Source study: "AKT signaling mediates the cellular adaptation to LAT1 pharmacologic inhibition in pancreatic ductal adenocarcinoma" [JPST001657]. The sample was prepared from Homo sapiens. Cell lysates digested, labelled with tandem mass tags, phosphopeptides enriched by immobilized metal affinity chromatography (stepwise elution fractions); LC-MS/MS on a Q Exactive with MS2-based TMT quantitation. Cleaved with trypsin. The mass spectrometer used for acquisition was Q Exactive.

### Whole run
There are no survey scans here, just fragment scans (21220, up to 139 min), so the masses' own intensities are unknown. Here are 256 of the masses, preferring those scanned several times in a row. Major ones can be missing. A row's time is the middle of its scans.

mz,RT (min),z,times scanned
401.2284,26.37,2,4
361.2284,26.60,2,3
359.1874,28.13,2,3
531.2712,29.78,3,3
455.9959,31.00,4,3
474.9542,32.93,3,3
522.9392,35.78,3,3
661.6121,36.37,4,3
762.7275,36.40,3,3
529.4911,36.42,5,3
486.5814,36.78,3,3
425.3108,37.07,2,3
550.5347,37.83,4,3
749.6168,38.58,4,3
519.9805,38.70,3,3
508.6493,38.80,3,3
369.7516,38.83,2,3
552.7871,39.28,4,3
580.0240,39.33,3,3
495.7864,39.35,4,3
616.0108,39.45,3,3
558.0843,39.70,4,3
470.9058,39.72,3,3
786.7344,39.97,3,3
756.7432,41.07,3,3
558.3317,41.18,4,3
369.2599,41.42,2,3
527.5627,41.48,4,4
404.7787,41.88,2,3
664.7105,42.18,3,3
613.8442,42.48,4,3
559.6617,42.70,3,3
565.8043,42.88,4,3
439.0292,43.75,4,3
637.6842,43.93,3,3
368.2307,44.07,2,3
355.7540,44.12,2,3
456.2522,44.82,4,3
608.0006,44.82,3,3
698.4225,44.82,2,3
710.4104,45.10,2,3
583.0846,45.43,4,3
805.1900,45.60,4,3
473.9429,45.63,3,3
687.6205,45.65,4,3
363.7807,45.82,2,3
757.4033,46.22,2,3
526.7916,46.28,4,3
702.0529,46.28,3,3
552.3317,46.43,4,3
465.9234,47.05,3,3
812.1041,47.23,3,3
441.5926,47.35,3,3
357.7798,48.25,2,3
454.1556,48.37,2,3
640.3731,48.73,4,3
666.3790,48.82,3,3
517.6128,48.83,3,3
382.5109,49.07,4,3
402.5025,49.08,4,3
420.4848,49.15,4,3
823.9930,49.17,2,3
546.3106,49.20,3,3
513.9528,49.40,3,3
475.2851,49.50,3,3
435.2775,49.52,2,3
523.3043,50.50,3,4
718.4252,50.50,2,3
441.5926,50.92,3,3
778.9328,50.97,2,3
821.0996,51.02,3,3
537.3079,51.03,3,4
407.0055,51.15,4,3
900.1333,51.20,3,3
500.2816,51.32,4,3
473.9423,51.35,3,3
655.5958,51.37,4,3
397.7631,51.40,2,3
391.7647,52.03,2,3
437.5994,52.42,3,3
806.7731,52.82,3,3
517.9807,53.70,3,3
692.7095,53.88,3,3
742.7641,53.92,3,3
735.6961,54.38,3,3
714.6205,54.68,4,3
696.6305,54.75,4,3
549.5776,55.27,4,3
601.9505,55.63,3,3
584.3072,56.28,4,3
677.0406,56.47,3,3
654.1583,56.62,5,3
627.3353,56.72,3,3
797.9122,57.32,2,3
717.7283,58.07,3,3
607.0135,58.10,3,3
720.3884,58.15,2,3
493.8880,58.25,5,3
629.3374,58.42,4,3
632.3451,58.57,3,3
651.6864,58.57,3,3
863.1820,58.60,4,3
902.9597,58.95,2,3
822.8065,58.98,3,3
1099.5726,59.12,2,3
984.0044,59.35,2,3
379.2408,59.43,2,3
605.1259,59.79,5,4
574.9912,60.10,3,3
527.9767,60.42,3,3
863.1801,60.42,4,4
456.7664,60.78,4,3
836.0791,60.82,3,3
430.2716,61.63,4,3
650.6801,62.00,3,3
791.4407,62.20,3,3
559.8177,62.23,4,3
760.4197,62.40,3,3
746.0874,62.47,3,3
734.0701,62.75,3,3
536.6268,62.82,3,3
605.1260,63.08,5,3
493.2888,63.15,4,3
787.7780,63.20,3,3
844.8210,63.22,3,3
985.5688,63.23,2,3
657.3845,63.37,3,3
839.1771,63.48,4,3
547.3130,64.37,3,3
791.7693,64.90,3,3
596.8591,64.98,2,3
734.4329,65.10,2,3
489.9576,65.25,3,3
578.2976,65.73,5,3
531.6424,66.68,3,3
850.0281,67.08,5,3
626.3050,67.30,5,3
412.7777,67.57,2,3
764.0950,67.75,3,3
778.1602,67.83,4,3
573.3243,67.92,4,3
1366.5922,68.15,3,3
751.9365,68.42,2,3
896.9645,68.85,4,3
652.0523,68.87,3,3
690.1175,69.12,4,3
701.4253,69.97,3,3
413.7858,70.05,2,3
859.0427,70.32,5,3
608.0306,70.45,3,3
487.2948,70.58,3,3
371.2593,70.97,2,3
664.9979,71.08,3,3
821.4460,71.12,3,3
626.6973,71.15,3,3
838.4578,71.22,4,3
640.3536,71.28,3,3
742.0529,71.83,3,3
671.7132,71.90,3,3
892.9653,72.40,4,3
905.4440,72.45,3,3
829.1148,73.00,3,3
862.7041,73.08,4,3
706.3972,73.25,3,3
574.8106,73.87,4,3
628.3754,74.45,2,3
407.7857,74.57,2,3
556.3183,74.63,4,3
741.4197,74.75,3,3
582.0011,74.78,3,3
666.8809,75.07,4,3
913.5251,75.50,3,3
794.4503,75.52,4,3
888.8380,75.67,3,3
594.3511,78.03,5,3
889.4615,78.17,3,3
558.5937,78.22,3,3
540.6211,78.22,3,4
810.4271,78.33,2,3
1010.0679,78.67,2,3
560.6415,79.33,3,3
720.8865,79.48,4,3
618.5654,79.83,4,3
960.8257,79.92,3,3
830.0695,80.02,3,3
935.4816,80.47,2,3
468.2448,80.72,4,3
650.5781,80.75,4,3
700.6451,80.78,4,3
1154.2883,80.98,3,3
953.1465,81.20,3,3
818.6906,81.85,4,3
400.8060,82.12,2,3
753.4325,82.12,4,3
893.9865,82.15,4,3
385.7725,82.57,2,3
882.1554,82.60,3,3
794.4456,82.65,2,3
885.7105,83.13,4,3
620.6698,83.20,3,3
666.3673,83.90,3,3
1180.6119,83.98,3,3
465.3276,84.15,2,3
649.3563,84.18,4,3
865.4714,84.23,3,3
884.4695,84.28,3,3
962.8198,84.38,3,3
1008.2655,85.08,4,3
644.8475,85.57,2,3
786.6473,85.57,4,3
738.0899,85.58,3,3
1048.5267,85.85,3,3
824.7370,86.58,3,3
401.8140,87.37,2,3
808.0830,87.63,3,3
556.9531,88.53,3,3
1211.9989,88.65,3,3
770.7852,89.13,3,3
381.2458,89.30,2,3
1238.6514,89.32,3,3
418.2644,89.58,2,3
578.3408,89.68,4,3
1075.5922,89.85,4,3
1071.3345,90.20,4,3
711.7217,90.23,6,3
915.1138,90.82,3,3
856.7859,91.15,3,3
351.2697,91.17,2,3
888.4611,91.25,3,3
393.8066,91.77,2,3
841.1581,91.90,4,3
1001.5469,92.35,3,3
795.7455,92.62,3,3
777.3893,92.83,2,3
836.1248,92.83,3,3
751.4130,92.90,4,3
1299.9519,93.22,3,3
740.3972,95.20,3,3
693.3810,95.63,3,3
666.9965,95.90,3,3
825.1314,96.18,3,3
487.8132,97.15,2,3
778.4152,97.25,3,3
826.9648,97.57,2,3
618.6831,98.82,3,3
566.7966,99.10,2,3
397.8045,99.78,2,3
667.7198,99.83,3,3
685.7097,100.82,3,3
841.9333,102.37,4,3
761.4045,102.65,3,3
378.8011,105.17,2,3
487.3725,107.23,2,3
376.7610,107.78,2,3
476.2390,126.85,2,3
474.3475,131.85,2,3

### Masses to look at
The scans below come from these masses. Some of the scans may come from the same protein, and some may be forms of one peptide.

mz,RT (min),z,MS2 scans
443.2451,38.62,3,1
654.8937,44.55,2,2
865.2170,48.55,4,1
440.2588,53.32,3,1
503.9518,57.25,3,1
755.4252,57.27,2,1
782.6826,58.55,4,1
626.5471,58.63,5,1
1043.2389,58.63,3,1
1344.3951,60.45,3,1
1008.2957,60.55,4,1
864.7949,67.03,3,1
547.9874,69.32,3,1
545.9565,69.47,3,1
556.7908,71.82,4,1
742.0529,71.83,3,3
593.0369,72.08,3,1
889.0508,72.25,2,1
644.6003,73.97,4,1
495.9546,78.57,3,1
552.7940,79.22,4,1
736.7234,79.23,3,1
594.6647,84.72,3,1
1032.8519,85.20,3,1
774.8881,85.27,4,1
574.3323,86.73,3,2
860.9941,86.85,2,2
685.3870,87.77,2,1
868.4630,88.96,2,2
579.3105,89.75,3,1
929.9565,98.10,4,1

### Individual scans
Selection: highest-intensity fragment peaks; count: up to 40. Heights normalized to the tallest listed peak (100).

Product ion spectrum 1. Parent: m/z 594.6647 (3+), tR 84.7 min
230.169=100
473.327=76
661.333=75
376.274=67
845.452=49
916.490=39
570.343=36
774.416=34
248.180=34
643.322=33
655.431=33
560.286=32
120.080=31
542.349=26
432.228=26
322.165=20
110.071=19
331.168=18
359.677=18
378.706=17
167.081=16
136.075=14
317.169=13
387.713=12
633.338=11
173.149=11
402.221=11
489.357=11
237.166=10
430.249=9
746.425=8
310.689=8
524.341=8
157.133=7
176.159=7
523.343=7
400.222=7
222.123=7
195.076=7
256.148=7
Interpreted peaks:
230.169 → cleaved tag
237.166 → y2++
376.274 → y1
432.228 → b2
473.327 → y2
542.349 → y3-H3PO4
560.286 → b3
633.338 → a4
643.322 → b4-H2O
655.431 → y4-H3PO4
661.333 → b4
746.425 → a5
774.416 → b5
845.452 → b6
916.490 → b7
Rank 1: [TMT6plex]-SDQTLAALLS[Phospho]PK[TMT6plex]
Certainty: near certain, 99%

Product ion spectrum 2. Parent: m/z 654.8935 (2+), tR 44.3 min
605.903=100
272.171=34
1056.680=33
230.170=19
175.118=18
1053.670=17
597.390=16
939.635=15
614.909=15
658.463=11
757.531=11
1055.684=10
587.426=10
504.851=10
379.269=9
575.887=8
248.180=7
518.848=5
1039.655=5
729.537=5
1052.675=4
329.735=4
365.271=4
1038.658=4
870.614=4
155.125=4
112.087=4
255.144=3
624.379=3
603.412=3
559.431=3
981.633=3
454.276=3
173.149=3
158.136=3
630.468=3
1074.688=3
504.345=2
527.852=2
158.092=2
Interpreted peaks:
112.087 → imm R-NH3
158.092 → y1-NH3
175.118 → y1
230.170 → cleaved tag
255.144 → y2-NH3
272.171 → y2
454.276 → y4-H3PO4
518.848 → b6-H3PO4++
559.431 → a1
587.426 → b1
605.903 → prec-H3PO4++
624.379 → y6-H3PO4
630.468 → a2
658.463 → b2
729.537 → a3
757.531 → b3
870.614 → b4
939.635 → b5-H3PO4
Rank 1: [TMT6plex]-K[TMT6plex]AVLS[Phospho]PR
Certainty: near certain, 99%

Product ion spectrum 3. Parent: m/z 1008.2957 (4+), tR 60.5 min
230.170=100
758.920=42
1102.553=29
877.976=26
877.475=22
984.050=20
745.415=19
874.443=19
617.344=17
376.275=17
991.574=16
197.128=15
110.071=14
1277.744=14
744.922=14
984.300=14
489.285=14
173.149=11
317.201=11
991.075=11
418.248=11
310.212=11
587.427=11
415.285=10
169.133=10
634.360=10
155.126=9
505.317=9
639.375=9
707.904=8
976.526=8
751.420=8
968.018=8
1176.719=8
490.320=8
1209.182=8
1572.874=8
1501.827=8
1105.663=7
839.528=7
Interpreted peaks:
110.071 → imm H
169.133 → int PV-CO
197.128 → int PV
230.170 → cleaved tag
310.212 → int PVI
317.201 → b1
376.275 → y1
415.285 → int GK[TMT6plex]
418.248 → b2
489.285 → b3
505.317 → y2
617.344 → b4
634.360 → y3
639.375 → y7++
707.904 → y8++
751.420 → y9++
758.920 → b10++
874.443 → b6
877.475 → b13-H3PO4++
877.976 → b13-H3PO4++ isotope
976.526 → b15-H3PO4++
991.075 → y14++
991.574 → y14++ isotope
1102.553 → b8
1105.663 → y5
1277.744 → y7
1501.827 → y9
1572.874 → y10
Rank 1: [TMT6plex]-STAQQELDGK[TMT6plex]PAS[Phospho]PTPVIVASHTANK[TMT6plex]EEK[TMT6plex]
Certainty: very likely, 90%
Alternative assignments: [TMT6plex]-STAQQELDGK[TMT6plex]PASPT[Phospho]PVIVASHTANK[TMT6plex]EEK[TMT6plex] - long shot, 5%
Localization is not certain.

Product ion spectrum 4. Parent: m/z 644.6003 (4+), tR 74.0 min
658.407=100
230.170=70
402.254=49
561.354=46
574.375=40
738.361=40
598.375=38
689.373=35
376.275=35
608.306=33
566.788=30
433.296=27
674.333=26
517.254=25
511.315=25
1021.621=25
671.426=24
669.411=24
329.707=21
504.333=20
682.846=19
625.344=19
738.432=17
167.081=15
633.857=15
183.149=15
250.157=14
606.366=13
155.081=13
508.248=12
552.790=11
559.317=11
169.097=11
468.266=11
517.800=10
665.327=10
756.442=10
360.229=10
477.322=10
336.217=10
Interpreted peaks:
155.081 → int PG
230.170 → cleaved tag
329.707 → y5++
360.229 → b4-H3PO4++
376.275 → y1
433.296 → y2
468.266 → b6-H3PO4++
504.333 → y3
508.248 → b6-H2O++
517.254 → b6++
517.800 → b7-H3PO4++
561.354 → y4
566.788 → b7++
606.366 → b3-H3PO4
608.306 → b8-H2O++
625.344 → b9-H3PO4++
658.407 → y5
665.327 → b9-H2O++
674.333 → b9++
689.373 → b10-H3PO4++
738.361 → b10++
Rank 1: [TMT6plex]-RHT[Phospho]LSEVTNQLVVMPGAGK[TMT6plex]
Certainty: very likely, 90%
Alternative assignments: [TMT6plex]-RHTLS[Phospho]EVTNQLVVMPGAGK[TMT6plex] - long shot, 5%
Localization is not certain.

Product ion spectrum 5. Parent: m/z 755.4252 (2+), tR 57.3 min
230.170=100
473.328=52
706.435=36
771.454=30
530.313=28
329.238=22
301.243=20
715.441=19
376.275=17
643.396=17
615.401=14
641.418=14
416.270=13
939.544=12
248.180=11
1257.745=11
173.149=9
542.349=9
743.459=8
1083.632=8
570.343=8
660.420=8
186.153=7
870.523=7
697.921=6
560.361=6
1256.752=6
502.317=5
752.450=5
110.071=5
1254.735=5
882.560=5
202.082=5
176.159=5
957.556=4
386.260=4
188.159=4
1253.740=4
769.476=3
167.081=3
Interpreted peaks:
202.082 → int SN
230.170 → cleaved tag
301.243 → a1
329.238 → b1
376.275 → y1
416.270 → b2
473.328 → y2
502.317 → a3
530.313 → b3
542.349 → y3-H3PO4
615.401 → a4
641.418 → y4-H3PO4
643.396 → b4
706.435 → prec-H3PO4++
743.459 → a5
769.476 → y5-H3PO4
771.454 → b5
870.523 → b6
882.560 → y6-H3PO4
939.544 → b7-H3PO4
1083.632 → y8-H3PO4
Rank 1: [TMT6plex]-VSNLQVS[Phospho]PK[TMT6plex]
Certainty: near certain, 99%

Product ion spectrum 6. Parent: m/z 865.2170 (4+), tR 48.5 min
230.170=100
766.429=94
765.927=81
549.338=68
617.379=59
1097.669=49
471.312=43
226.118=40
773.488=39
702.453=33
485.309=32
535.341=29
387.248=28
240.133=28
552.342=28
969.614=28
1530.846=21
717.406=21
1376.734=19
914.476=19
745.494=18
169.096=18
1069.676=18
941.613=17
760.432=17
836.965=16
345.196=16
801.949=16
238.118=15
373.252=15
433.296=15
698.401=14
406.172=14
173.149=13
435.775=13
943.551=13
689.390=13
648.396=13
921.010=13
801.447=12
Interpreted peaks:
169.096 → int AP
226.118 → int QP
230.170 → cleaved tag
240.133 → int PAA
345.196 → b1
387.248 → b3++
433.296 → y2
435.775 → b4++
485.309 → b5++
549.338 → b6++
552.342 → y6++
617.379 → y4
702.453 → b2
717.406 → y10++
745.494 → a3
760.432 → b10-H3PO4++
765.927 → y11++
766.429 → y11++ isotope
773.488 → b3
801.447 → y12++
801.949 → y12++ isotope
836.965 → y13++
921.010 → y15++
941.613 → a5
969.614 → b5
1069.676 → a6
1097.669 → b6
1530.846 → y11
Rank 1: [TMT6plex]-DK[TMT6plex]APVQPQQS[Phospho]PAAAPGGTDEK[TMT6plex]PSGK[TMT6plex]
Certainty: near certain, 99%

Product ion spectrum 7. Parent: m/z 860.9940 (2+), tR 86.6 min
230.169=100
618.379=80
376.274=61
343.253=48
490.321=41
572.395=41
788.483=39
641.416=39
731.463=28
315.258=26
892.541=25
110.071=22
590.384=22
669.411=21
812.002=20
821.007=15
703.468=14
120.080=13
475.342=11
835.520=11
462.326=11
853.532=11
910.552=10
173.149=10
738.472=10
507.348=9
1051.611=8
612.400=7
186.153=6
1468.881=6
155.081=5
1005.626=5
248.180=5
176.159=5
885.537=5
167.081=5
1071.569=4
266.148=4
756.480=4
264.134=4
Interpreted peaks:
120.080 → imm F
155.081 → int GP
230.169 → cleaved tag
315.258 → a1
343.253 → b1
376.274 → y1
462.326 → a2
475.342 → y2
490.321 → b2
572.395 → y3
590.384 → a3
618.379 → b3
641.416 → y4-H3PO4
703.468 → a4
731.463 → b4
738.472 → y5-H3PO4
788.483 → b5
812.002 → prec-H3PO4++
835.520 → y6-H3PO4
885.537 → b6
892.541 → y7-H3PO4
1005.626 → y8-H3PO4
1051.611 → b8-H3PO4
Rank 1: [TMT6plex]-LFQLGPPS[Phospho]PVK[TMT6plex]
Certainty: near certain, 99%

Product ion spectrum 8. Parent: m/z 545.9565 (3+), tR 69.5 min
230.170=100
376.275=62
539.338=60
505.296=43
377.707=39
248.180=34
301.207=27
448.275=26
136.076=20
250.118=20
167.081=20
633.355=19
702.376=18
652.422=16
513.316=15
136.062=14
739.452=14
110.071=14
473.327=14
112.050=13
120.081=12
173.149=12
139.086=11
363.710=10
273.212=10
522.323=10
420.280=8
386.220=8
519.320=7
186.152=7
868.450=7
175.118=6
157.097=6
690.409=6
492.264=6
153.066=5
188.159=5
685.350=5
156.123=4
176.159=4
Interpreted peaks:
120.081 → imm F
136.076 → imm Y
230.170 → cleaved tag
273.212 → a1
301.207 → b1
376.275 → y1
420.280 → a2
448.275 → b2
505.296 → b3
539.338 → y2
633.355 → b4
652.422 → y3
702.376 → b5-H3PO4
739.452 → y4
Rank 1: [TMT6plex]-AFGQS[Phospho]PSLYK[TMT6plex]
Certainty: near certain, 98%

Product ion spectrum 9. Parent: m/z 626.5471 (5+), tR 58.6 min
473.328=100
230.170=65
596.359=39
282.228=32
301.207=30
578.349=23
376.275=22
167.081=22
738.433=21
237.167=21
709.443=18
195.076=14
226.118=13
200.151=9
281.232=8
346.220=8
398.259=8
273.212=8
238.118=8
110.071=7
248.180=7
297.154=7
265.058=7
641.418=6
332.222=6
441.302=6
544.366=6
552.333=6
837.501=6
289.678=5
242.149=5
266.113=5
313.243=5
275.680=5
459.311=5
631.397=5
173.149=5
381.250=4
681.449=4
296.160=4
Interpreted peaks:
226.118 → int PQ
230.170 → cleaved tag
237.167 → y2++
242.149 → int LQ
265.058 → int PS[Phospho]
273.212 → a1
296.160 → int PPT
297.154 → int PQA
301.207 → b1
376.275 → y1
398.259 → b2
441.302 → int TK[TMT6plex]-H2O
459.311 → int TK[TMT6plex]
473.328 → y2
544.366 → y3
578.349 → b4-H2O
596.359 → b4
631.397 → int TATK[TMT6plex]
641.418 → y4
681.449 → a5
709.443 → b5
837.501 → b6
Rank 1: [TMT6plex]-APPTLQAETATK[TMT6plex]PQATSAPS[Phospho]PAPK[TMT6plex] with an M+1 precursor
Certainty: toss-up, 45%
Alternative assignments: [TMT6plex]-APPTLQAETATK[TMT6plex]PQATS[Phospho]APSPAPK[TMT6plex] with an M+1 precursor - long shot, 15%; [TMT6plex]-APPTLQAET[Phospho]ATK[TMT6plex]PQATSAPSPAPK[TMT6plex] with an M+1 precursor - long shot, 10%; [TMT6plex]-APPTLQAETATK[TMT6plex]PQAT[Phospho]SAPSPAPK[TMT6plex] with an M+1 precursor - long shot, 10%
Localization is not certain.

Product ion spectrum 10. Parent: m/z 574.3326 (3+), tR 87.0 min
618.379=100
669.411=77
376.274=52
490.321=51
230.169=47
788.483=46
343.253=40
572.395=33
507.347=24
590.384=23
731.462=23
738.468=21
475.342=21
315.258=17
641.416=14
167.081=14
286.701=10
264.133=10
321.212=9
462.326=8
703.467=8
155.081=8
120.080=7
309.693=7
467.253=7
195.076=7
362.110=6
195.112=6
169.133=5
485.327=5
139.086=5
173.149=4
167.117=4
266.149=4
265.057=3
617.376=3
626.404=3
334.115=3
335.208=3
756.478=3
The same neutral mass as scan 7, in a different charge state and at about the same time. Shared peaks include that scan's b1, b2, b3, b4, b5, y1, y2 and y3.
Interpreted peaks:
120.080 → imm F
155.081 → int GP
167.117 → int PP-CO
195.112 → int PP
230.169 → cleaved tag
265.057 → int PS[Phospho]
286.701 → y3++
315.258 → a1
321.212 → y4-H3PO4++
343.253 → b1
362.110 → int PPS[Phospho]
376.274 → y1
462.326 → a2
467.253 → y6++
475.342 → y2
490.321 → b2
572.395 → y3
590.384 → a3
618.379 → b3
641.416 → y4-H3PO4
703.467 → a4
731.462 → b4
738.468 → y5-H3PO4
788.483 → b5
Rank 1: [TMT6plex]-LFQLGPPS[Phospho]PVK[TMT6plex]
Certainty: near certain, 99%

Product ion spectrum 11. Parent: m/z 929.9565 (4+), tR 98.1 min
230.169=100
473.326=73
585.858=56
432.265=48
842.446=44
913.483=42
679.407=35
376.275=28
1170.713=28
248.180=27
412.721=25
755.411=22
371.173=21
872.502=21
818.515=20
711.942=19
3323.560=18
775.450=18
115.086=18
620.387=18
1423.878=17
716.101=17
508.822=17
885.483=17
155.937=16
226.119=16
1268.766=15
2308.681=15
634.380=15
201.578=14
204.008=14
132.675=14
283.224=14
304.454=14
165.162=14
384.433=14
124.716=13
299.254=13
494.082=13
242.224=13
Interpreted peaks:
230.169 → cleaved tag
376.275 → y1
432.265 → b2
473.326 → y2
679.407 → y4-H3PO4
755.411 → b5
842.446 → b6
885.483 → a7
913.483 → b7
Rank 1: [TMT6plex]-TTPPESAPQNGPSPM[Oxidation]AALMSVADTLGTAHS[Phospho]PK[TMT6plex] with an M+1 precursor
Certainty: toss-up, 60%

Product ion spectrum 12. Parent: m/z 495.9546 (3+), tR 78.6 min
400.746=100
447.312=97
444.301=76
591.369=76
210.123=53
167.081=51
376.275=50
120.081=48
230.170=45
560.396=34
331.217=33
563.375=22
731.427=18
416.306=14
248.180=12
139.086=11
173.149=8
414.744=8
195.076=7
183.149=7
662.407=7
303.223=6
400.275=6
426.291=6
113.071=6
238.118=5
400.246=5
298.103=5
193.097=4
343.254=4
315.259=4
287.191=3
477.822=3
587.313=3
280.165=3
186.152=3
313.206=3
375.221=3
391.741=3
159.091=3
Interpreted peaks:
120.081 → imm F
230.170 → cleaved tag
303.223 → a1
331.217 → b1
376.275 → y1
416.306 → a2
426.291 → b2-H2O
444.301 → b2
447.312 → y2
560.396 → y3
563.375 → a3
591.369 → b3
662.407 → b4
731.427 → b5-H3PO4
Rank 1: [TMT6plex]-TLFAS[Phospho]PLAK[TMT6plex]
Certainty: near certain, 99%

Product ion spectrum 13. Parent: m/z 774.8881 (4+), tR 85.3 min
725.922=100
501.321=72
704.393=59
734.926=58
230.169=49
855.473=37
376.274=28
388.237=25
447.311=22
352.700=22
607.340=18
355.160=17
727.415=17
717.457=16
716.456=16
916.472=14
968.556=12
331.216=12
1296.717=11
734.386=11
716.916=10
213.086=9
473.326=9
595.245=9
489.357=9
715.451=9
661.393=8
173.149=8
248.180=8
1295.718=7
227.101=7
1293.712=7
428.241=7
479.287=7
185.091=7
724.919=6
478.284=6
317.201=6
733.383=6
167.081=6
Interpreted peaks:
167.081 → int PS-H2O
185.091 → int PS
213.086 → int PD
227.101 → int PE
230.169 → cleaved tag
317.201 → b1
352.700 → y4++
355.160 → int PEQ
376.274 → y1
388.237 → b2
447.311 → y2
473.326 → a3
501.321 → b3
607.340 → y3
704.393 → y4
727.415 → b5
855.473 → b6
916.472 → y6
968.556 → b7
Rank 1: [TMT6plex]-SAIPEQIISSTLSS[Phospho]PSSNAPDPC[Carbamidomethyl]AK[TMT6plex] with an M+1 precursor
Certainty: long shot, 30%
Alternative assignments: [TMT6plex]-SAIPEQIIS[Phospho]STLSSPSSNAPDPC[Carbamidomethyl]AK[TMT6plex] with an M+1 precursor - long shot, 15%; [TMT6plex]-SAIPEQIISS[Phospho]TLSSPSSNAPDPC[Carbamidomethyl]AK[TMT6plex] with an M+1 precursor - long shot, 10%; [TMT6plex]-SAIPEQIISSTLS[Phospho]SPSSNAPDPC[Carbamidomethyl]AK[TMT6plex] with an M+1 precursor - long shot, 10%
Localization is not certain.

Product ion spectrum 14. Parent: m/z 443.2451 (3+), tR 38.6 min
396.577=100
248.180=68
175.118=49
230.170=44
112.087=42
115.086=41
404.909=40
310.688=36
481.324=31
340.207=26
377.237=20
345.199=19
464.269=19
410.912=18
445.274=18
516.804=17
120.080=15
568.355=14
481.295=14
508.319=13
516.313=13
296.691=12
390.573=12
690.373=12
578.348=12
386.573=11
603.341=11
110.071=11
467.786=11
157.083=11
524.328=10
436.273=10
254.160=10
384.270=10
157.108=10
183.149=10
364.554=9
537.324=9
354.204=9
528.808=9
Interpreted peaks:
112.087 → imm R-NH3
120.080 → imm F
157.108 → y1-H2O
175.118 → y1
230.170 → cleaved tag
310.688 → b3++
345.199 → b4-H3PO4++
377.237 → b1
436.273 → a2
464.269 → b2
524.328 → y4-NH3
603.341 → b3-NH3
Rank 1: [TMT6plex]-FSRS[Phospho]PIRR
Certainty: near certain, 99%

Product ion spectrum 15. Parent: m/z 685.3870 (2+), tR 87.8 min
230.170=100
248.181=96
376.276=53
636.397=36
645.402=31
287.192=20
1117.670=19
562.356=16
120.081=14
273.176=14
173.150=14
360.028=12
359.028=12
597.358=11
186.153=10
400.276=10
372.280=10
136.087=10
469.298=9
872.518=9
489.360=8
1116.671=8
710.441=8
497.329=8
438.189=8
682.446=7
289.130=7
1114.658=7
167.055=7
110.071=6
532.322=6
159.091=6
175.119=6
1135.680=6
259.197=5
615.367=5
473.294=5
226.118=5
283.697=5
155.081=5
Interpreted peaks:
159.091 → imm W
230.170 → cleaved tag
259.197 → a1
287.192 → b1
372.280 → a2
376.276 → y1
400.276 → b2
469.298 → b3-H3PO4
562.356 → y2
597.358 → b4-H3PO4
636.397 → prec-H3PO4++
710.441 → b5-H3PO4
872.518 → y5-H3PO4
Rank 1: [TMT6plex]-GIS[Phospho]QLWK[TMT6plex]
Certainty: near certain, 99%

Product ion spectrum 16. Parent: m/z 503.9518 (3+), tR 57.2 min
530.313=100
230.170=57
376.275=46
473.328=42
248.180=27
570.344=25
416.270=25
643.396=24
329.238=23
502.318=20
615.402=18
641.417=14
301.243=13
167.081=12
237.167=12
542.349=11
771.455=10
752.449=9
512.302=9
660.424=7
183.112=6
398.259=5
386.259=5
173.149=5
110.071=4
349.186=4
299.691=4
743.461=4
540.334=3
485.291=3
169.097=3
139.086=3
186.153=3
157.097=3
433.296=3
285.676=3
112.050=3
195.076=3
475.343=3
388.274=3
Same neutral mass as scan 5, in a different charge state and at about the same time. The peaks in common include that scan's b1, b2, b3, b4, b5, y1 and y2.
Interpreted peaks:
230.170 → cleaved tag
237.167 → y2++
301.243 → a1
329.238 → b1
376.275 → y1
388.274 → a2
398.259 → b2-H2O
416.270 → b2
473.328 → y2
502.318 → a3
512.302 → b3-H2O
530.313 → b3
542.349 → y3-H3PO4
615.402 → a4
641.417 → y4-H3PO4
643.396 → b4
743.461 → a5
771.455 → b5
Rank 1: [TMT6plex]-VSNLQVS[Phospho]PK[TMT6plex]
Certainty: near certain, 99%

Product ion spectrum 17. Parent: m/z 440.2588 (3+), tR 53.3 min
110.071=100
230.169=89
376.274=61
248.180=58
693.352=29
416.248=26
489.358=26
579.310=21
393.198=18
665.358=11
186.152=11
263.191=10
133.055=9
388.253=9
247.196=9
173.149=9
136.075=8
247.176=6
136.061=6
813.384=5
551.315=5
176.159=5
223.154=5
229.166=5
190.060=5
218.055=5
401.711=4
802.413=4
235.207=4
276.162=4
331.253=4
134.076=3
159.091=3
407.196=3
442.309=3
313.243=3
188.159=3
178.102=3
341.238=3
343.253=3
Interpreted peaks: no ion series assigned
Rank 1: none found

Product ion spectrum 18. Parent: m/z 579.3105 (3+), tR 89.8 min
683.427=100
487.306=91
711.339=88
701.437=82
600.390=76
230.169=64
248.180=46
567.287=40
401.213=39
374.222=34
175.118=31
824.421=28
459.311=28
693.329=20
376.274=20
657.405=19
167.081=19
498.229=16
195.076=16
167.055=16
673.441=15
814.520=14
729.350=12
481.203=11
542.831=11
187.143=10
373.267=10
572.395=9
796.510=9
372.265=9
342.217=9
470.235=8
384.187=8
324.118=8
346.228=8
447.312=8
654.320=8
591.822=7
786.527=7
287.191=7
Interpreted peaks:
175.118 → y1
230.169 → cleaved tag
287.191 → b1
346.228 → a2
374.222 → b2
384.187 → y3-NH3
401.213 → y3
459.311 → a3
470.235 → y4-H3PO4
487.306 → b3
567.287 → y5-H3PO4
572.395 → a4
600.390 → b4
654.320 → y6-H3PO4
673.441 → a5
683.427 → b5-H2O
701.437 → b5
711.339 → y7-H3PO4
786.527 → a6
796.510 → b6-H2O
814.520 → b6
824.421 → y8-H3PO4
Rank 1: [TMT6plex]-GSLLTILGSPS[Phospho]PER
Certainty: very likely, 95%

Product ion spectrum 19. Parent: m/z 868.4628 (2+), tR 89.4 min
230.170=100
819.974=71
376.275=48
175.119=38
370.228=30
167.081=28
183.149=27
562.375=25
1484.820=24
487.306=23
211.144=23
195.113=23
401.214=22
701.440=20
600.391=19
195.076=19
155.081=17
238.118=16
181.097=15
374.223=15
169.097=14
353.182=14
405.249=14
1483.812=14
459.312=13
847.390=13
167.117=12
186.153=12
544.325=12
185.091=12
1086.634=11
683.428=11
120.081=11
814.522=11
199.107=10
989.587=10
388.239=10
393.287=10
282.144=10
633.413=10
The same neutral mass as scan 18, in a different charge state and at about the same time. Shared peaks include that scan's b2, b3, b4, b5, b6, y1 and y3.
Interpreted peaks:
175.119 → y1
230.170 → cleaved tag
374.223 → b2
401.214 → y3
459.312 → a3
487.306 → b3
600.391 → b4
683.428 → b5-H2O
701.440 → b5
814.522 → b6
Rank 1: [TMT6plex]-GSLLTILGSPS[Phospho]PER
Certainty: toss-up, 50%
Alternative assignments: [TMT6plex]-GSLLTILGS[Phospho]PSPER - toss-up, 50%
Localization is not certain.

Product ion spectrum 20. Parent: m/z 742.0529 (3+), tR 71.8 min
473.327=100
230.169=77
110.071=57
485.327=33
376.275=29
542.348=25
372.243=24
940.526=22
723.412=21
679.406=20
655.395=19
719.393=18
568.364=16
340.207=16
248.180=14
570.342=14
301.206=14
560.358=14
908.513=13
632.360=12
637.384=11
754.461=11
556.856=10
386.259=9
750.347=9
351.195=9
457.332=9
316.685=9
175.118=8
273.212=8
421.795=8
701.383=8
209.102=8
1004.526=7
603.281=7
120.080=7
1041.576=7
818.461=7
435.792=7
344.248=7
Interpreted peaks:
110.071 → imm H
209.102 → int AH
230.169 → cleaved tag
273.212 → a1
301.206 → b1
340.207 → y4-H3PO4++
344.248 → a2
372.243 → b2
376.275 → y1
457.332 → a3
473.327 → y2
485.327 → b3
542.348 → y3-H3PO4
568.364 → b4-CH4SO
632.360 → b4
655.395 → b5-CH4SO
679.406 → y4-H3PO4
701.383 → b5-H2O
719.393 → b5
754.461 → b6-CH4SO
818.461 → b6
908.513 → y7-H3PO4
940.526 → b8-CH4SO
1004.526 → b8
1041.576 → b9-CH4SO
Rank 1: [TMT6plex]-AALM[Oxidation]SVADTLGTAHS[Phospho]PK[TMT6plex]
Certainty: near certain, 98%

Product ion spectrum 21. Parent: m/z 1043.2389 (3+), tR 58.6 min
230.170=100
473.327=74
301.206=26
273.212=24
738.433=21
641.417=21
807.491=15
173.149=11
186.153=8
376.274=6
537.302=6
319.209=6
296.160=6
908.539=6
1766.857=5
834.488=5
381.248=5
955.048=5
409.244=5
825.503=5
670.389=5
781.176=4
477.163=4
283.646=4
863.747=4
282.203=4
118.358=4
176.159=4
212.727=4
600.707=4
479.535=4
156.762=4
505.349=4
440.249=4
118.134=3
Interpreted peaks:
230.170 → cleaved tag
273.212 → a1
296.160 → int PPT
301.206 → b1
376.274 → y1
409.244 → int PPTL
440.249 → int PTLQ
473.327 → y2
537.302 → int PPTLQ
641.417 → y4
807.491 → y6-H3PO4
834.488 → b12++
908.539 → b7
Rank 1: [TMT6plex]-APPTLQAETATK[TMT6plex]PQATSAPS[Phospho]PAPK[TMT6plex]
Certainty: toss-up, 40%
Alternative assignments: [TMT6plex]-APPTLQAETATK[TMT6plex]PQATS[Phospho]APSPAPK[TMT6plex] - long shot, 30%; [TMT6plex]-APPTLQAETATK[TMT6plex]PQAT[Phospho]SAPSPAPK[TMT6plex] - long shot, 15%
Localization is not certain.

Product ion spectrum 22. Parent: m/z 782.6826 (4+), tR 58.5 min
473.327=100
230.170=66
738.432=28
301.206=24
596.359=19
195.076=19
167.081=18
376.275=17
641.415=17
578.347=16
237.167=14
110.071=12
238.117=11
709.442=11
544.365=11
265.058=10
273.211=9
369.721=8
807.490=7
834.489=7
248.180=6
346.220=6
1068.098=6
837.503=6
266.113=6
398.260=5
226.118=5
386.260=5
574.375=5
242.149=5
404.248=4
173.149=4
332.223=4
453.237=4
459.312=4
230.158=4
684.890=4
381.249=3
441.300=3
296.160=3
Interpreted peaks:
226.118 → int PQ
230.170 → cleaved tag
237.167 → y2++
242.149 → int LQ
265.058 → int PS[Phospho]
273.211 → a1
296.160 → int PPT
301.206 → b1
376.275 → y1
398.260 → b2
404.248 → y6-H3PO4++
441.300 → int TK[TMT6plex]-H2O
453.237 → y6++
459.312 → int TK[TMT6plex]
473.327 → y2
544.365 → y3
578.347 → b4-H2O
596.359 → b4
641.415 → y4
709.442 → b5
807.490 → y6-H3PO4
834.489 → b12++
837.503 → b6
Rank 1: [TMT6plex]-APPTLQAETATK[TMT6plex]PQATSAPS[Phospho]PAPK[TMT6plex]
Certainty: very likely, 90%

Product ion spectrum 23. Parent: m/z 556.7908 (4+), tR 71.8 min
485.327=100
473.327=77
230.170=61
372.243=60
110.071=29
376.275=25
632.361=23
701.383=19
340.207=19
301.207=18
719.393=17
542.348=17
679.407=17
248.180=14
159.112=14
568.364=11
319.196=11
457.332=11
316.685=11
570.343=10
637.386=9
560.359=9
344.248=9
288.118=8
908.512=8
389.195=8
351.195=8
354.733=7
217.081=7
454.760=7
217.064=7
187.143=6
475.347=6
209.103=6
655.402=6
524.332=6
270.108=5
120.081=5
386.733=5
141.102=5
The same neutral mass as scan 20, in a different charge state and at about the same time. The peaks in common include scan 20's b1, b2, b3, b4, b5, y1 and y2.
Interpreted peaks:
110.071 → imm H
209.103 → int AH
217.081 → int DT
230.170 → cleaved tag
270.108 → int ADT-H2O
288.118 → int ADT
301.207 → b1
340.207 → y4-H3PO4++
344.248 → a2
372.243 → b2
376.275 → y1
389.195 → y4++
454.760 → y7-H3PO4++
457.332 → a3
473.327 → y2
485.327 → b3
542.348 → y3-H3PO4
568.364 → b4-CH4SO
632.361 → b4
679.407 → y4-H3PO4
701.383 → b5-H2O
719.393 → b5
908.512 → y7-H3PO4
Rank 1: [TMT6plex]-AALM[Oxidation]SVADTLGTAHS[Phospho]PK[TMT6plex]
Certainty: near certain, 99%

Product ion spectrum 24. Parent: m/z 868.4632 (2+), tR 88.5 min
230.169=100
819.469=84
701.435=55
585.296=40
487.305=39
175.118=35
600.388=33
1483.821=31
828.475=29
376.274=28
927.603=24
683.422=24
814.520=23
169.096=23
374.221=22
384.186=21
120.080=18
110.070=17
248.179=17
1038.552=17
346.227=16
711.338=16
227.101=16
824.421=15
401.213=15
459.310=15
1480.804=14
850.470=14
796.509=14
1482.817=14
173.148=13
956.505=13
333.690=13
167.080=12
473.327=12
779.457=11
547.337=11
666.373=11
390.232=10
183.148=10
Same neutral mass as scan 18, in a different charge state. A modification may sit on another residue here, which would move the fragments between the two sites. The peaks in common include scan 18's b2, b3, b4, b5, b6, y1 and y3.
Interpreted peaks:
175.118 → y1
227.101 → int PE
230.169 → cleaved tag
346.227 → a2
374.221 → b2
384.186 → y3-NH3
401.213 → y3
459.310 → a3
487.305 → b3
585.296 → y5
600.388 → b4
683.422 → b5-H2O
701.435 → b5
711.338 → y7-H3PO4
796.509 → b6-H2O
814.520 → b6
819.469 → prec-H3PO4++
824.421 → y8-H3PO4
927.603 → b7
1038.552 → y10-H3PO4
Rank 1: [TMT6plex]-GSLLTILGS[Phospho]PSPER
Certainty: near certain, 98%

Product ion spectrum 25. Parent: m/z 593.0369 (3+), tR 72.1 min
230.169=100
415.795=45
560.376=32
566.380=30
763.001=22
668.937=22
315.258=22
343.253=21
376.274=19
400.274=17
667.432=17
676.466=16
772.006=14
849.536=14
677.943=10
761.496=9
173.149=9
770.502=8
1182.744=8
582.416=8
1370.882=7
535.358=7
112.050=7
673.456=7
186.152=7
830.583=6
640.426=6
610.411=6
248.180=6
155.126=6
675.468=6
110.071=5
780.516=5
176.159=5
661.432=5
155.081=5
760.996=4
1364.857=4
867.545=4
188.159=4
Interpreted peaks:
155.081 → int GP
230.169 → cleaved tag
315.258 → a1
343.253 → b1
376.274 → y1
400.274 → b2
415.795 → y3++
535.358 → y6-H3PO4++
560.376 → prec-H3PO4+++
582.416 → a4
610.411 → b4
640.426 → y8-H3PO4++
667.432 → b5
668.937 → y9-H3PO4++
780.516 → b6
830.583 → y3
849.536 → b7-H3PO4
Rank 1: [TMT6plex]-IGPLGLS[Phospho]PK[TMT6plex]K[TMT6plex]
Certainty: near certain, 99%

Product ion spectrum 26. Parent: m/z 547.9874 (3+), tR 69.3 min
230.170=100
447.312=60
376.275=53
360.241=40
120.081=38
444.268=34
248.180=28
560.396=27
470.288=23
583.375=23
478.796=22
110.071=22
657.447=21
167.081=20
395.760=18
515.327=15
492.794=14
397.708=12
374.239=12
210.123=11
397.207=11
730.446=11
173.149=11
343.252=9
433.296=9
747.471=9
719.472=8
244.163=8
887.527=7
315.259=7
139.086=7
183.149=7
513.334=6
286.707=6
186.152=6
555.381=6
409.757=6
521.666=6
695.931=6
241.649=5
Relative to scan 12, the neutral mass is about 156.10 Da heavier. The peaks in common include that scan's y1, y2 and y3. Moved by the same mass: scan 12's b3 to 747.471 (b4 here).
Interpreted peaks:
120.081 → imm F
230.170 → cleaved tag
244.163 → b2++
374.239 → b4++
376.275 → y1
409.757 → b5++
444.268 → b6-H3PO4++
447.312 → y2
470.288 → b2-NH3
492.794 → b7-H3PO4++
515.327 → prec-H3PO4+++
560.396 → y3
583.375 → b3-NH3
657.447 → y4
719.472 → a4
730.446 → b4-NH3
747.471 → b4
887.527 → b6-H3PO4
Rank 1: [TMT6plex]-RTLFAS[Phospho]PLAK[TMT6plex]
Certainty: near certain, 99%

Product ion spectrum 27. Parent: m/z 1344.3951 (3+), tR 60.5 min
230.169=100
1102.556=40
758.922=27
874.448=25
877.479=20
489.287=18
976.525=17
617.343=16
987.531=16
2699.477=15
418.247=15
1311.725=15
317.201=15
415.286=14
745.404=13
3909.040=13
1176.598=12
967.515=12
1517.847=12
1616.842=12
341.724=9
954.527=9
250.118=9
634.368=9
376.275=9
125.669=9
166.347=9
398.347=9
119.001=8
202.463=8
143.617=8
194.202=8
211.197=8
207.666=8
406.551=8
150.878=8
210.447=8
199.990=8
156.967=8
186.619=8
Interpreted peaks:
230.169 → cleaved tag
317.201 → b1
376.275 → y1
415.286 → int GK[TMT6plex]
418.247 → b2
489.287 → b3
617.343 → b4
745.404 → b5
758.922 → b10++
874.448 → b6
877.479 → b13-H3PO4++
976.525 → b15-H3PO4++
987.531 → b7
1102.556 → b8
Rank 1: [TMT6plex]-STAQQELDGK[TMT6plex]PAS[Phospho]PTPVIVASHTANK[TMT6plex]EEK[TMT6plex] with an M+1 precursor
Certainty: likely, 80%
Alternative assignments: [TMT6plex]-STAQQELDGK[TMT6plex]PASPT[Phospho]PVIVASHTANK[TMT6plex]EEK[TMT6plex] with an M+1 precursor - long shot, 5%
Localization is not certain.

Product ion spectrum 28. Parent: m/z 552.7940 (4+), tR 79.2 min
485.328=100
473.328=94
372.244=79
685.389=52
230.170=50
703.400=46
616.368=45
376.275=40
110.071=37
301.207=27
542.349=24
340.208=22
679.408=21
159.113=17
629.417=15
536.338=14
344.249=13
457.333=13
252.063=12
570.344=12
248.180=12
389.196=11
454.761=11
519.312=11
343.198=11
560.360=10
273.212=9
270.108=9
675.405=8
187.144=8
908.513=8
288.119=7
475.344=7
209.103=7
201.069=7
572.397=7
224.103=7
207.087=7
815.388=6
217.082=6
Compared with scan 23, this peptide measures about 15.99 Da lighter. Shared peaks include scan 23's b1, b2, b3, y1, y2 and y4++. Shifted by that mass: scan 23's b4 to 616.368, b5 to 703.400.
Interpreted peaks:
110.071 → imm H
209.103 → int AH
217.082 → int DT
230.170 → cleaved tag
270.108 → int ADT-H2O
273.212 → a1
288.119 → int ADT
301.207 → b1
340.208 → y4-H3PO4++
343.198 → int LGTA
344.249 → a2
372.244 → b2
376.275 → y1
389.196 → y4++
454.761 → y7-H3PO4++
457.333 → a3
473.328 → y2
485.328 → b3
542.349 → y3-H3PO4
616.368 → b4
675.405 → a5
679.408 → y4-H3PO4
685.389 → b5-H2O
703.400 → b5
908.513 → y7-H3PO4
Rank 1: [TMT6plex]-AALMSVADTLGTAHS[Phospho]PK[TMT6plex]
Certainty: near certain, 99%

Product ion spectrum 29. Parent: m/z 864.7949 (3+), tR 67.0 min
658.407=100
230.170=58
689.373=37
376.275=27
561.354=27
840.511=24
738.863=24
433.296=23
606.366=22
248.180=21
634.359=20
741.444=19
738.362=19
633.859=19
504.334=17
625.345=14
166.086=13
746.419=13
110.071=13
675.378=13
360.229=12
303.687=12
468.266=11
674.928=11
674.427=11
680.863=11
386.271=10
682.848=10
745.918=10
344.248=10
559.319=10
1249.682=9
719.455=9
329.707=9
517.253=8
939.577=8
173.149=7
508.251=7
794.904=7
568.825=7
Interpreted peaks:
110.071 → imm H
230.170 → cleaved tag
303.687 → b3-H3PO4++
329.707 → y5++
360.229 → b4-H3PO4++
376.275 → y1
386.271 → b1
433.296 → y2
468.266 → b6-H3PO4++
504.334 → y3
508.251 → b6-H2O++
517.253 → b6++
561.354 → y4
606.366 → b3-H3PO4
625.345 → b9-H3PO4++
658.407 → y5
689.373 → b10-H3PO4++
719.455 → b4-H3PO4
738.362 → b10++
738.863 → b10++ isotope
741.444 → y6-CH4SO
745.918 → b11-H3PO4++
746.419 → b11-H3PO4++ isotope
794.904 → b11++
840.511 → y7-CH4SO
939.577 → y8-CH4SO
1249.682 → b9-H3PO4
Rank 1: [TMT6plex]-RHT[Phospho]LSEVTNQLVVM[Oxidation]PGAGK[TMT6plex] with an M+1 precursor
Certainty: near certain, 99%

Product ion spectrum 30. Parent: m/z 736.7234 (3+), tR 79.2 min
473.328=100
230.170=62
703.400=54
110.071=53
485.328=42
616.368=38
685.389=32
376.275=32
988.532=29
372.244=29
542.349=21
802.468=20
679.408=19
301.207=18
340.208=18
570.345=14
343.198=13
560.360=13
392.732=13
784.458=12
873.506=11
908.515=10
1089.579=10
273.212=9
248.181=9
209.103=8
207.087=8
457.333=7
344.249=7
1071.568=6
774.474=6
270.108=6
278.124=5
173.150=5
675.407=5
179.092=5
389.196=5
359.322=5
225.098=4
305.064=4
The same neutral mass as scan 28, at another charge and at about the same time. Recurring here: that scan's b1, b2, b3, b4, b5, y1, y2 and y4++.
Interpreted peaks:
110.071 → imm H
209.103 → int AH
230.170 → cleaved tag
273.212 → a1
301.207 → b1
305.064 → int HS[Phospho]
340.208 → y4-H3PO4++
343.198 → int LGTA
344.249 → a2
372.244 → b2
376.275 → y1
389.196 → y4++
457.333 → a3
473.328 → y2
485.328 → b3
542.349 → y3-H3PO4
616.368 → b4
675.407 → a5
679.408 → y4-H3PO4
685.389 → b5-H2O
703.400 → b5
774.474 → a6
784.458 → b6-H2O
802.468 → b6
873.506 → b7
908.515 → y7-H3PO4
988.532 → b8
1071.568 → b9-H2O
1089.579 → b9
Rank 1: [TMT6plex]-AALMSVADTLGTAHS[Phospho]PK[TMT6plex]
Certainty: near certain, 99%

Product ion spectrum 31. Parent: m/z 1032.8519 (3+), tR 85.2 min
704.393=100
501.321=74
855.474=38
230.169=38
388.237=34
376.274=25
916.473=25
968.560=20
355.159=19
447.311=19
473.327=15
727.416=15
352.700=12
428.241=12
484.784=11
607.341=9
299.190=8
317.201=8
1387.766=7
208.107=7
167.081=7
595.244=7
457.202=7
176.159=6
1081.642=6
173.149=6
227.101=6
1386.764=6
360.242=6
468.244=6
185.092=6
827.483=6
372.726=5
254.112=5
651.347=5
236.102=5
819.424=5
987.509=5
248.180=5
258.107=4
Interpreted peaks:
167.081 → int PS-H2O
185.092 → int PS
227.101 → int PE
230.169 → cleaved tag
258.107 → int EQ
317.201 → b1
352.700 → y4++
355.159 → int PEQ
360.242 → a2
376.274 → y1
388.237 → b2
447.311 → y2
457.202 → int PSSNA
468.244 → int IPEQ
473.327 → a3
501.321 → b3
607.341 → y3
704.393 → y4
727.416 → b5
819.424 → y5
827.483 → a6
855.474 → b6
916.473 → y6
968.560 → b7
987.509 → y7
1081.642 → b8
Rank 1: [TMT6plex]-SAIPEQIISSTLSS[Phospho]PSSNAPDPC[Carbamidomethyl]AK[TMT6plex] with an M+1 precursor
Certainty: long shot, 30%
Alternative assignments: [TMT6plex]-SAIPEQIIS[Phospho]STLSSPSSNAPDPC[Carbamidomethyl]AK[TMT6plex] with an M+1 precursor - long shot, 20%; [TMT6plex]-SAIPEQIISS[Phospho]TLSSPSSNAPDPC[Carbamidomethyl]AK[TMT6plex] with an M+1 precursor - long shot, 15%; [TMT6plex]-SAIPEQIISSTLS[Phospho]SPSSNAPDPC[Carbamidomethyl]AK[TMT6plex] with an M+1 precursor - long shot, 10%
Localization is not certain.

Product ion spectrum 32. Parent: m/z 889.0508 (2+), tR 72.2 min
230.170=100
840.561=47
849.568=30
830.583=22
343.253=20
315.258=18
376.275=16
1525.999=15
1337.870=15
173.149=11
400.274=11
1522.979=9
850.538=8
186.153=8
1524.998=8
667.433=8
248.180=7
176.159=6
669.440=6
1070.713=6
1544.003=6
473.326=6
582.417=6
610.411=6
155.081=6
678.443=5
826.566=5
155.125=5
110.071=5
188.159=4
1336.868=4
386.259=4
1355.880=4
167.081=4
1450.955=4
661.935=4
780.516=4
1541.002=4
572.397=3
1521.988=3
The same neutral mass as scan 25, in a different charge state and at about the same time. The peaks in common include that scan's b1, b2, b4, b5, b6, y1 and y3.
Interpreted peaks:
230.170 → cleaved tag
315.258 → a1
343.253 → b1
376.275 → y1
400.274 → b2
582.417 → a4
610.411 → b4
667.433 → b5
780.516 → b6
830.583 → y3
1336.868 → y9-H3PO4
Rank 1: [TMT6plex]-IGPLGLS[Phospho]PK[TMT6plex]K[TMT6plex]
Certainty: near certain, 99%

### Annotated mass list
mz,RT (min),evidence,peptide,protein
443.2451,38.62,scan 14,[TMT6plex]-FSRS[Phospho]PIRR,SON
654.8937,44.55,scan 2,[TMT6plex]-K[TMT6plex]AVLS[Phospho]PR,POM121 (or a close relative)
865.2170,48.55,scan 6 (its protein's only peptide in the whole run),[TMT6plex]-DK[TMT6plex]APVQPQQS[Phospho]PAAAPGGTDEK[TMT6plex]PSGK[TMT6plex],PSMD2 (rests on one peptide)
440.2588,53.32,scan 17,not assigned,-
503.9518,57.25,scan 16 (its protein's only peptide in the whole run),[TMT6plex]-VSNLQVS[Phospho]PK[TMT6plex],PIK3C2A (rests on one peptide)
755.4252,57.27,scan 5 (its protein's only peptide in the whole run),[TMT6plex]-VSNLQVS[Phospho]PK[TMT6plex],PIK3C2A (rests on one peptide)
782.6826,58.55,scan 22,[TMT6plex]-APPTLQAETATK[TMT6plex]PQATSAPS[Phospho]PAPK[TMT6plex],POM121 (or a close relative)
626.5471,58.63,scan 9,[TMT6plex]-APPTLQAETATK[TMT6plex]PQATSAPS[Phospho]PAPK[TMT6plex] with an M+1 precursor (only a guess),"POM121 (or a close relative), if the peptide is right"
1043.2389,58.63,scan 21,[TMT6plex]-APPTLQAETATK[TMT6plex]PQATSAPS[Phospho]PAPK[TMT6plex] (site uncertain),POM121 (or a close relative)
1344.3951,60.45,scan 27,[TMT6plex]-STAQQELDGK[TMT6plex]PAS[Phospho]PTPVIVASHTANK[TMT6plex]EEK[TMT6plex] with an M+1 precursor (site uncertain),COPB2
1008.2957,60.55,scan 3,[TMT6plex]-STAQQELDGK[TMT6plex]PAS[Phospho]PTPVIVASHTANK[TMT6plex]EEK[TMT6plex] (site uncertain),COPB2
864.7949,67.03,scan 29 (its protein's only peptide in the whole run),[TMT6plex]-RHT[Phospho]LSEVTNQLVVM[Oxidation]PGAGK[TMT6plex] with an M+1 precursor,SIK2 (rests on one peptide)
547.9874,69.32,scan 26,[TMT6plex]-RTLFAS[Phospho]PLAK[TMT6plex],POM121
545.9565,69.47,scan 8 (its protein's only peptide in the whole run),[TMT6plex]-AFGQS[Phospho]PSLYK[TMT6plex],ZFP90 (rests on one peptide)
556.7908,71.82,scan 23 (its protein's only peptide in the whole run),[TMT6plex]-AALM[Oxidation]SVADTLGTAHS[Phospho]PK[TMT6plex],IRF2BPL (rests on one peptide)
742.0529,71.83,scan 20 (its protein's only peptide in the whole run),[TMT6plex]-AALM[Oxidation]SVADTLGTAHS[Phospho]PK[TMT6plex],IRF2BPL (rests on one peptide)
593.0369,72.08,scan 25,[TMT6plex]-IGPLGLS[Phospho]PK[TMT6plex]K[TMT6plex],RPL12
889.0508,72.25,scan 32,[TMT6plex]-IGPLGLS[Phospho]PK[TMT6plex]K[TMT6plex],RPL12
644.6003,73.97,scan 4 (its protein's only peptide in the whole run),[TMT6plex]-RHT[Phospho]LSEVTNQLVVMPGAGK[TMT6plex] (site uncertain),SIK2 (rests on one peptide)
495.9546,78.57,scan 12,[TMT6plex]-TLFAS[Phospho]PLAK[TMT6plex],POM121
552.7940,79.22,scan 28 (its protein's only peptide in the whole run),[TMT6plex]-AALMSVADTLGTAHS[Phospho]PK[TMT6plex],IRF2BPL (rests on one peptide)
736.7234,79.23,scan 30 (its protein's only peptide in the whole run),[TMT6plex]-AALMSVADTLGTAHS[Phospho]PK[TMT6plex],IRF2BPL (rests on one peptide)
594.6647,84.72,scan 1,[TMT6plex]-SDQTLAALLS[Phospho]PK[TMT6plex],SON
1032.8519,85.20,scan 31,[TMT6plex]-SAIPEQIISSTLSS[Phospho]PSSNAPDPC[Carbamidomethyl]AK[TMT6plex] with an M+1 precursor (only a guess),"POM121 (or a close relative), if the peptide is right"
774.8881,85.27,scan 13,[TMT6plex]-SAIPEQIISSTLSS[Phospho]PSSNAPDPC[Carbamidomethyl]AK[TMT6plex] with an M+1 precursor (only a guess),"POM121 (or a close relative), if the peptide is right"
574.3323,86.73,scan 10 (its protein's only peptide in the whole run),[TMT6plex]-LFQLGPPS[Phospho]PVK[TMT6plex],PTTG1 (or a close relative) (rests on one peptide)
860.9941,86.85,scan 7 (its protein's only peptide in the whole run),[TMT6plex]-LFQLGPPS[Phospho]PVK[TMT6plex],PTTG1 (or a close relative) (rests on one peptide)
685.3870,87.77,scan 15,[TMT6plex]-GIS[Phospho]QLWK[TMT6plex],POM121 (or a close relative)
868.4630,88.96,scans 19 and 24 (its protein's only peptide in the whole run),[TMT6plex]-GSLLTILGS[Phospho]PSPER,CCDC102A (rests on one peptide)
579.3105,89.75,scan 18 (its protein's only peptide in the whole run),[TMT6plex]-GSLLTILGSPS[Phospho]PER,CCDC102A (rests on one peptide)
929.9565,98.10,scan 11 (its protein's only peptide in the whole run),[TMT6plex]-TTPPESAPQNGPSPM[Oxidation]AALMSVADTLGTAHS[Phospho]PK[TMT6plex] with an M+1 precursor (uncertain),"IRF2BPL, if the peptide is right (rests on one peptide)"

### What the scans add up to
- Scans 1 and 14: 2 peptides of Protein SON (SON, P18583). These scans cover residues 1688-1699 and 2028-2035 of its 2426 residues.
- Scans 2, 12, 15, 21, 22 and 26: 5 peptides of Nuclear envelope pore membrane protein POM 121 (POM121, Q96HA1). These scans cover residues 103-112, 256-262, 422-428 and 678-701 of its 1249 residues. 3 of the peptides could also come from a close relative. Scans 9, 13 and 31 may belong here too.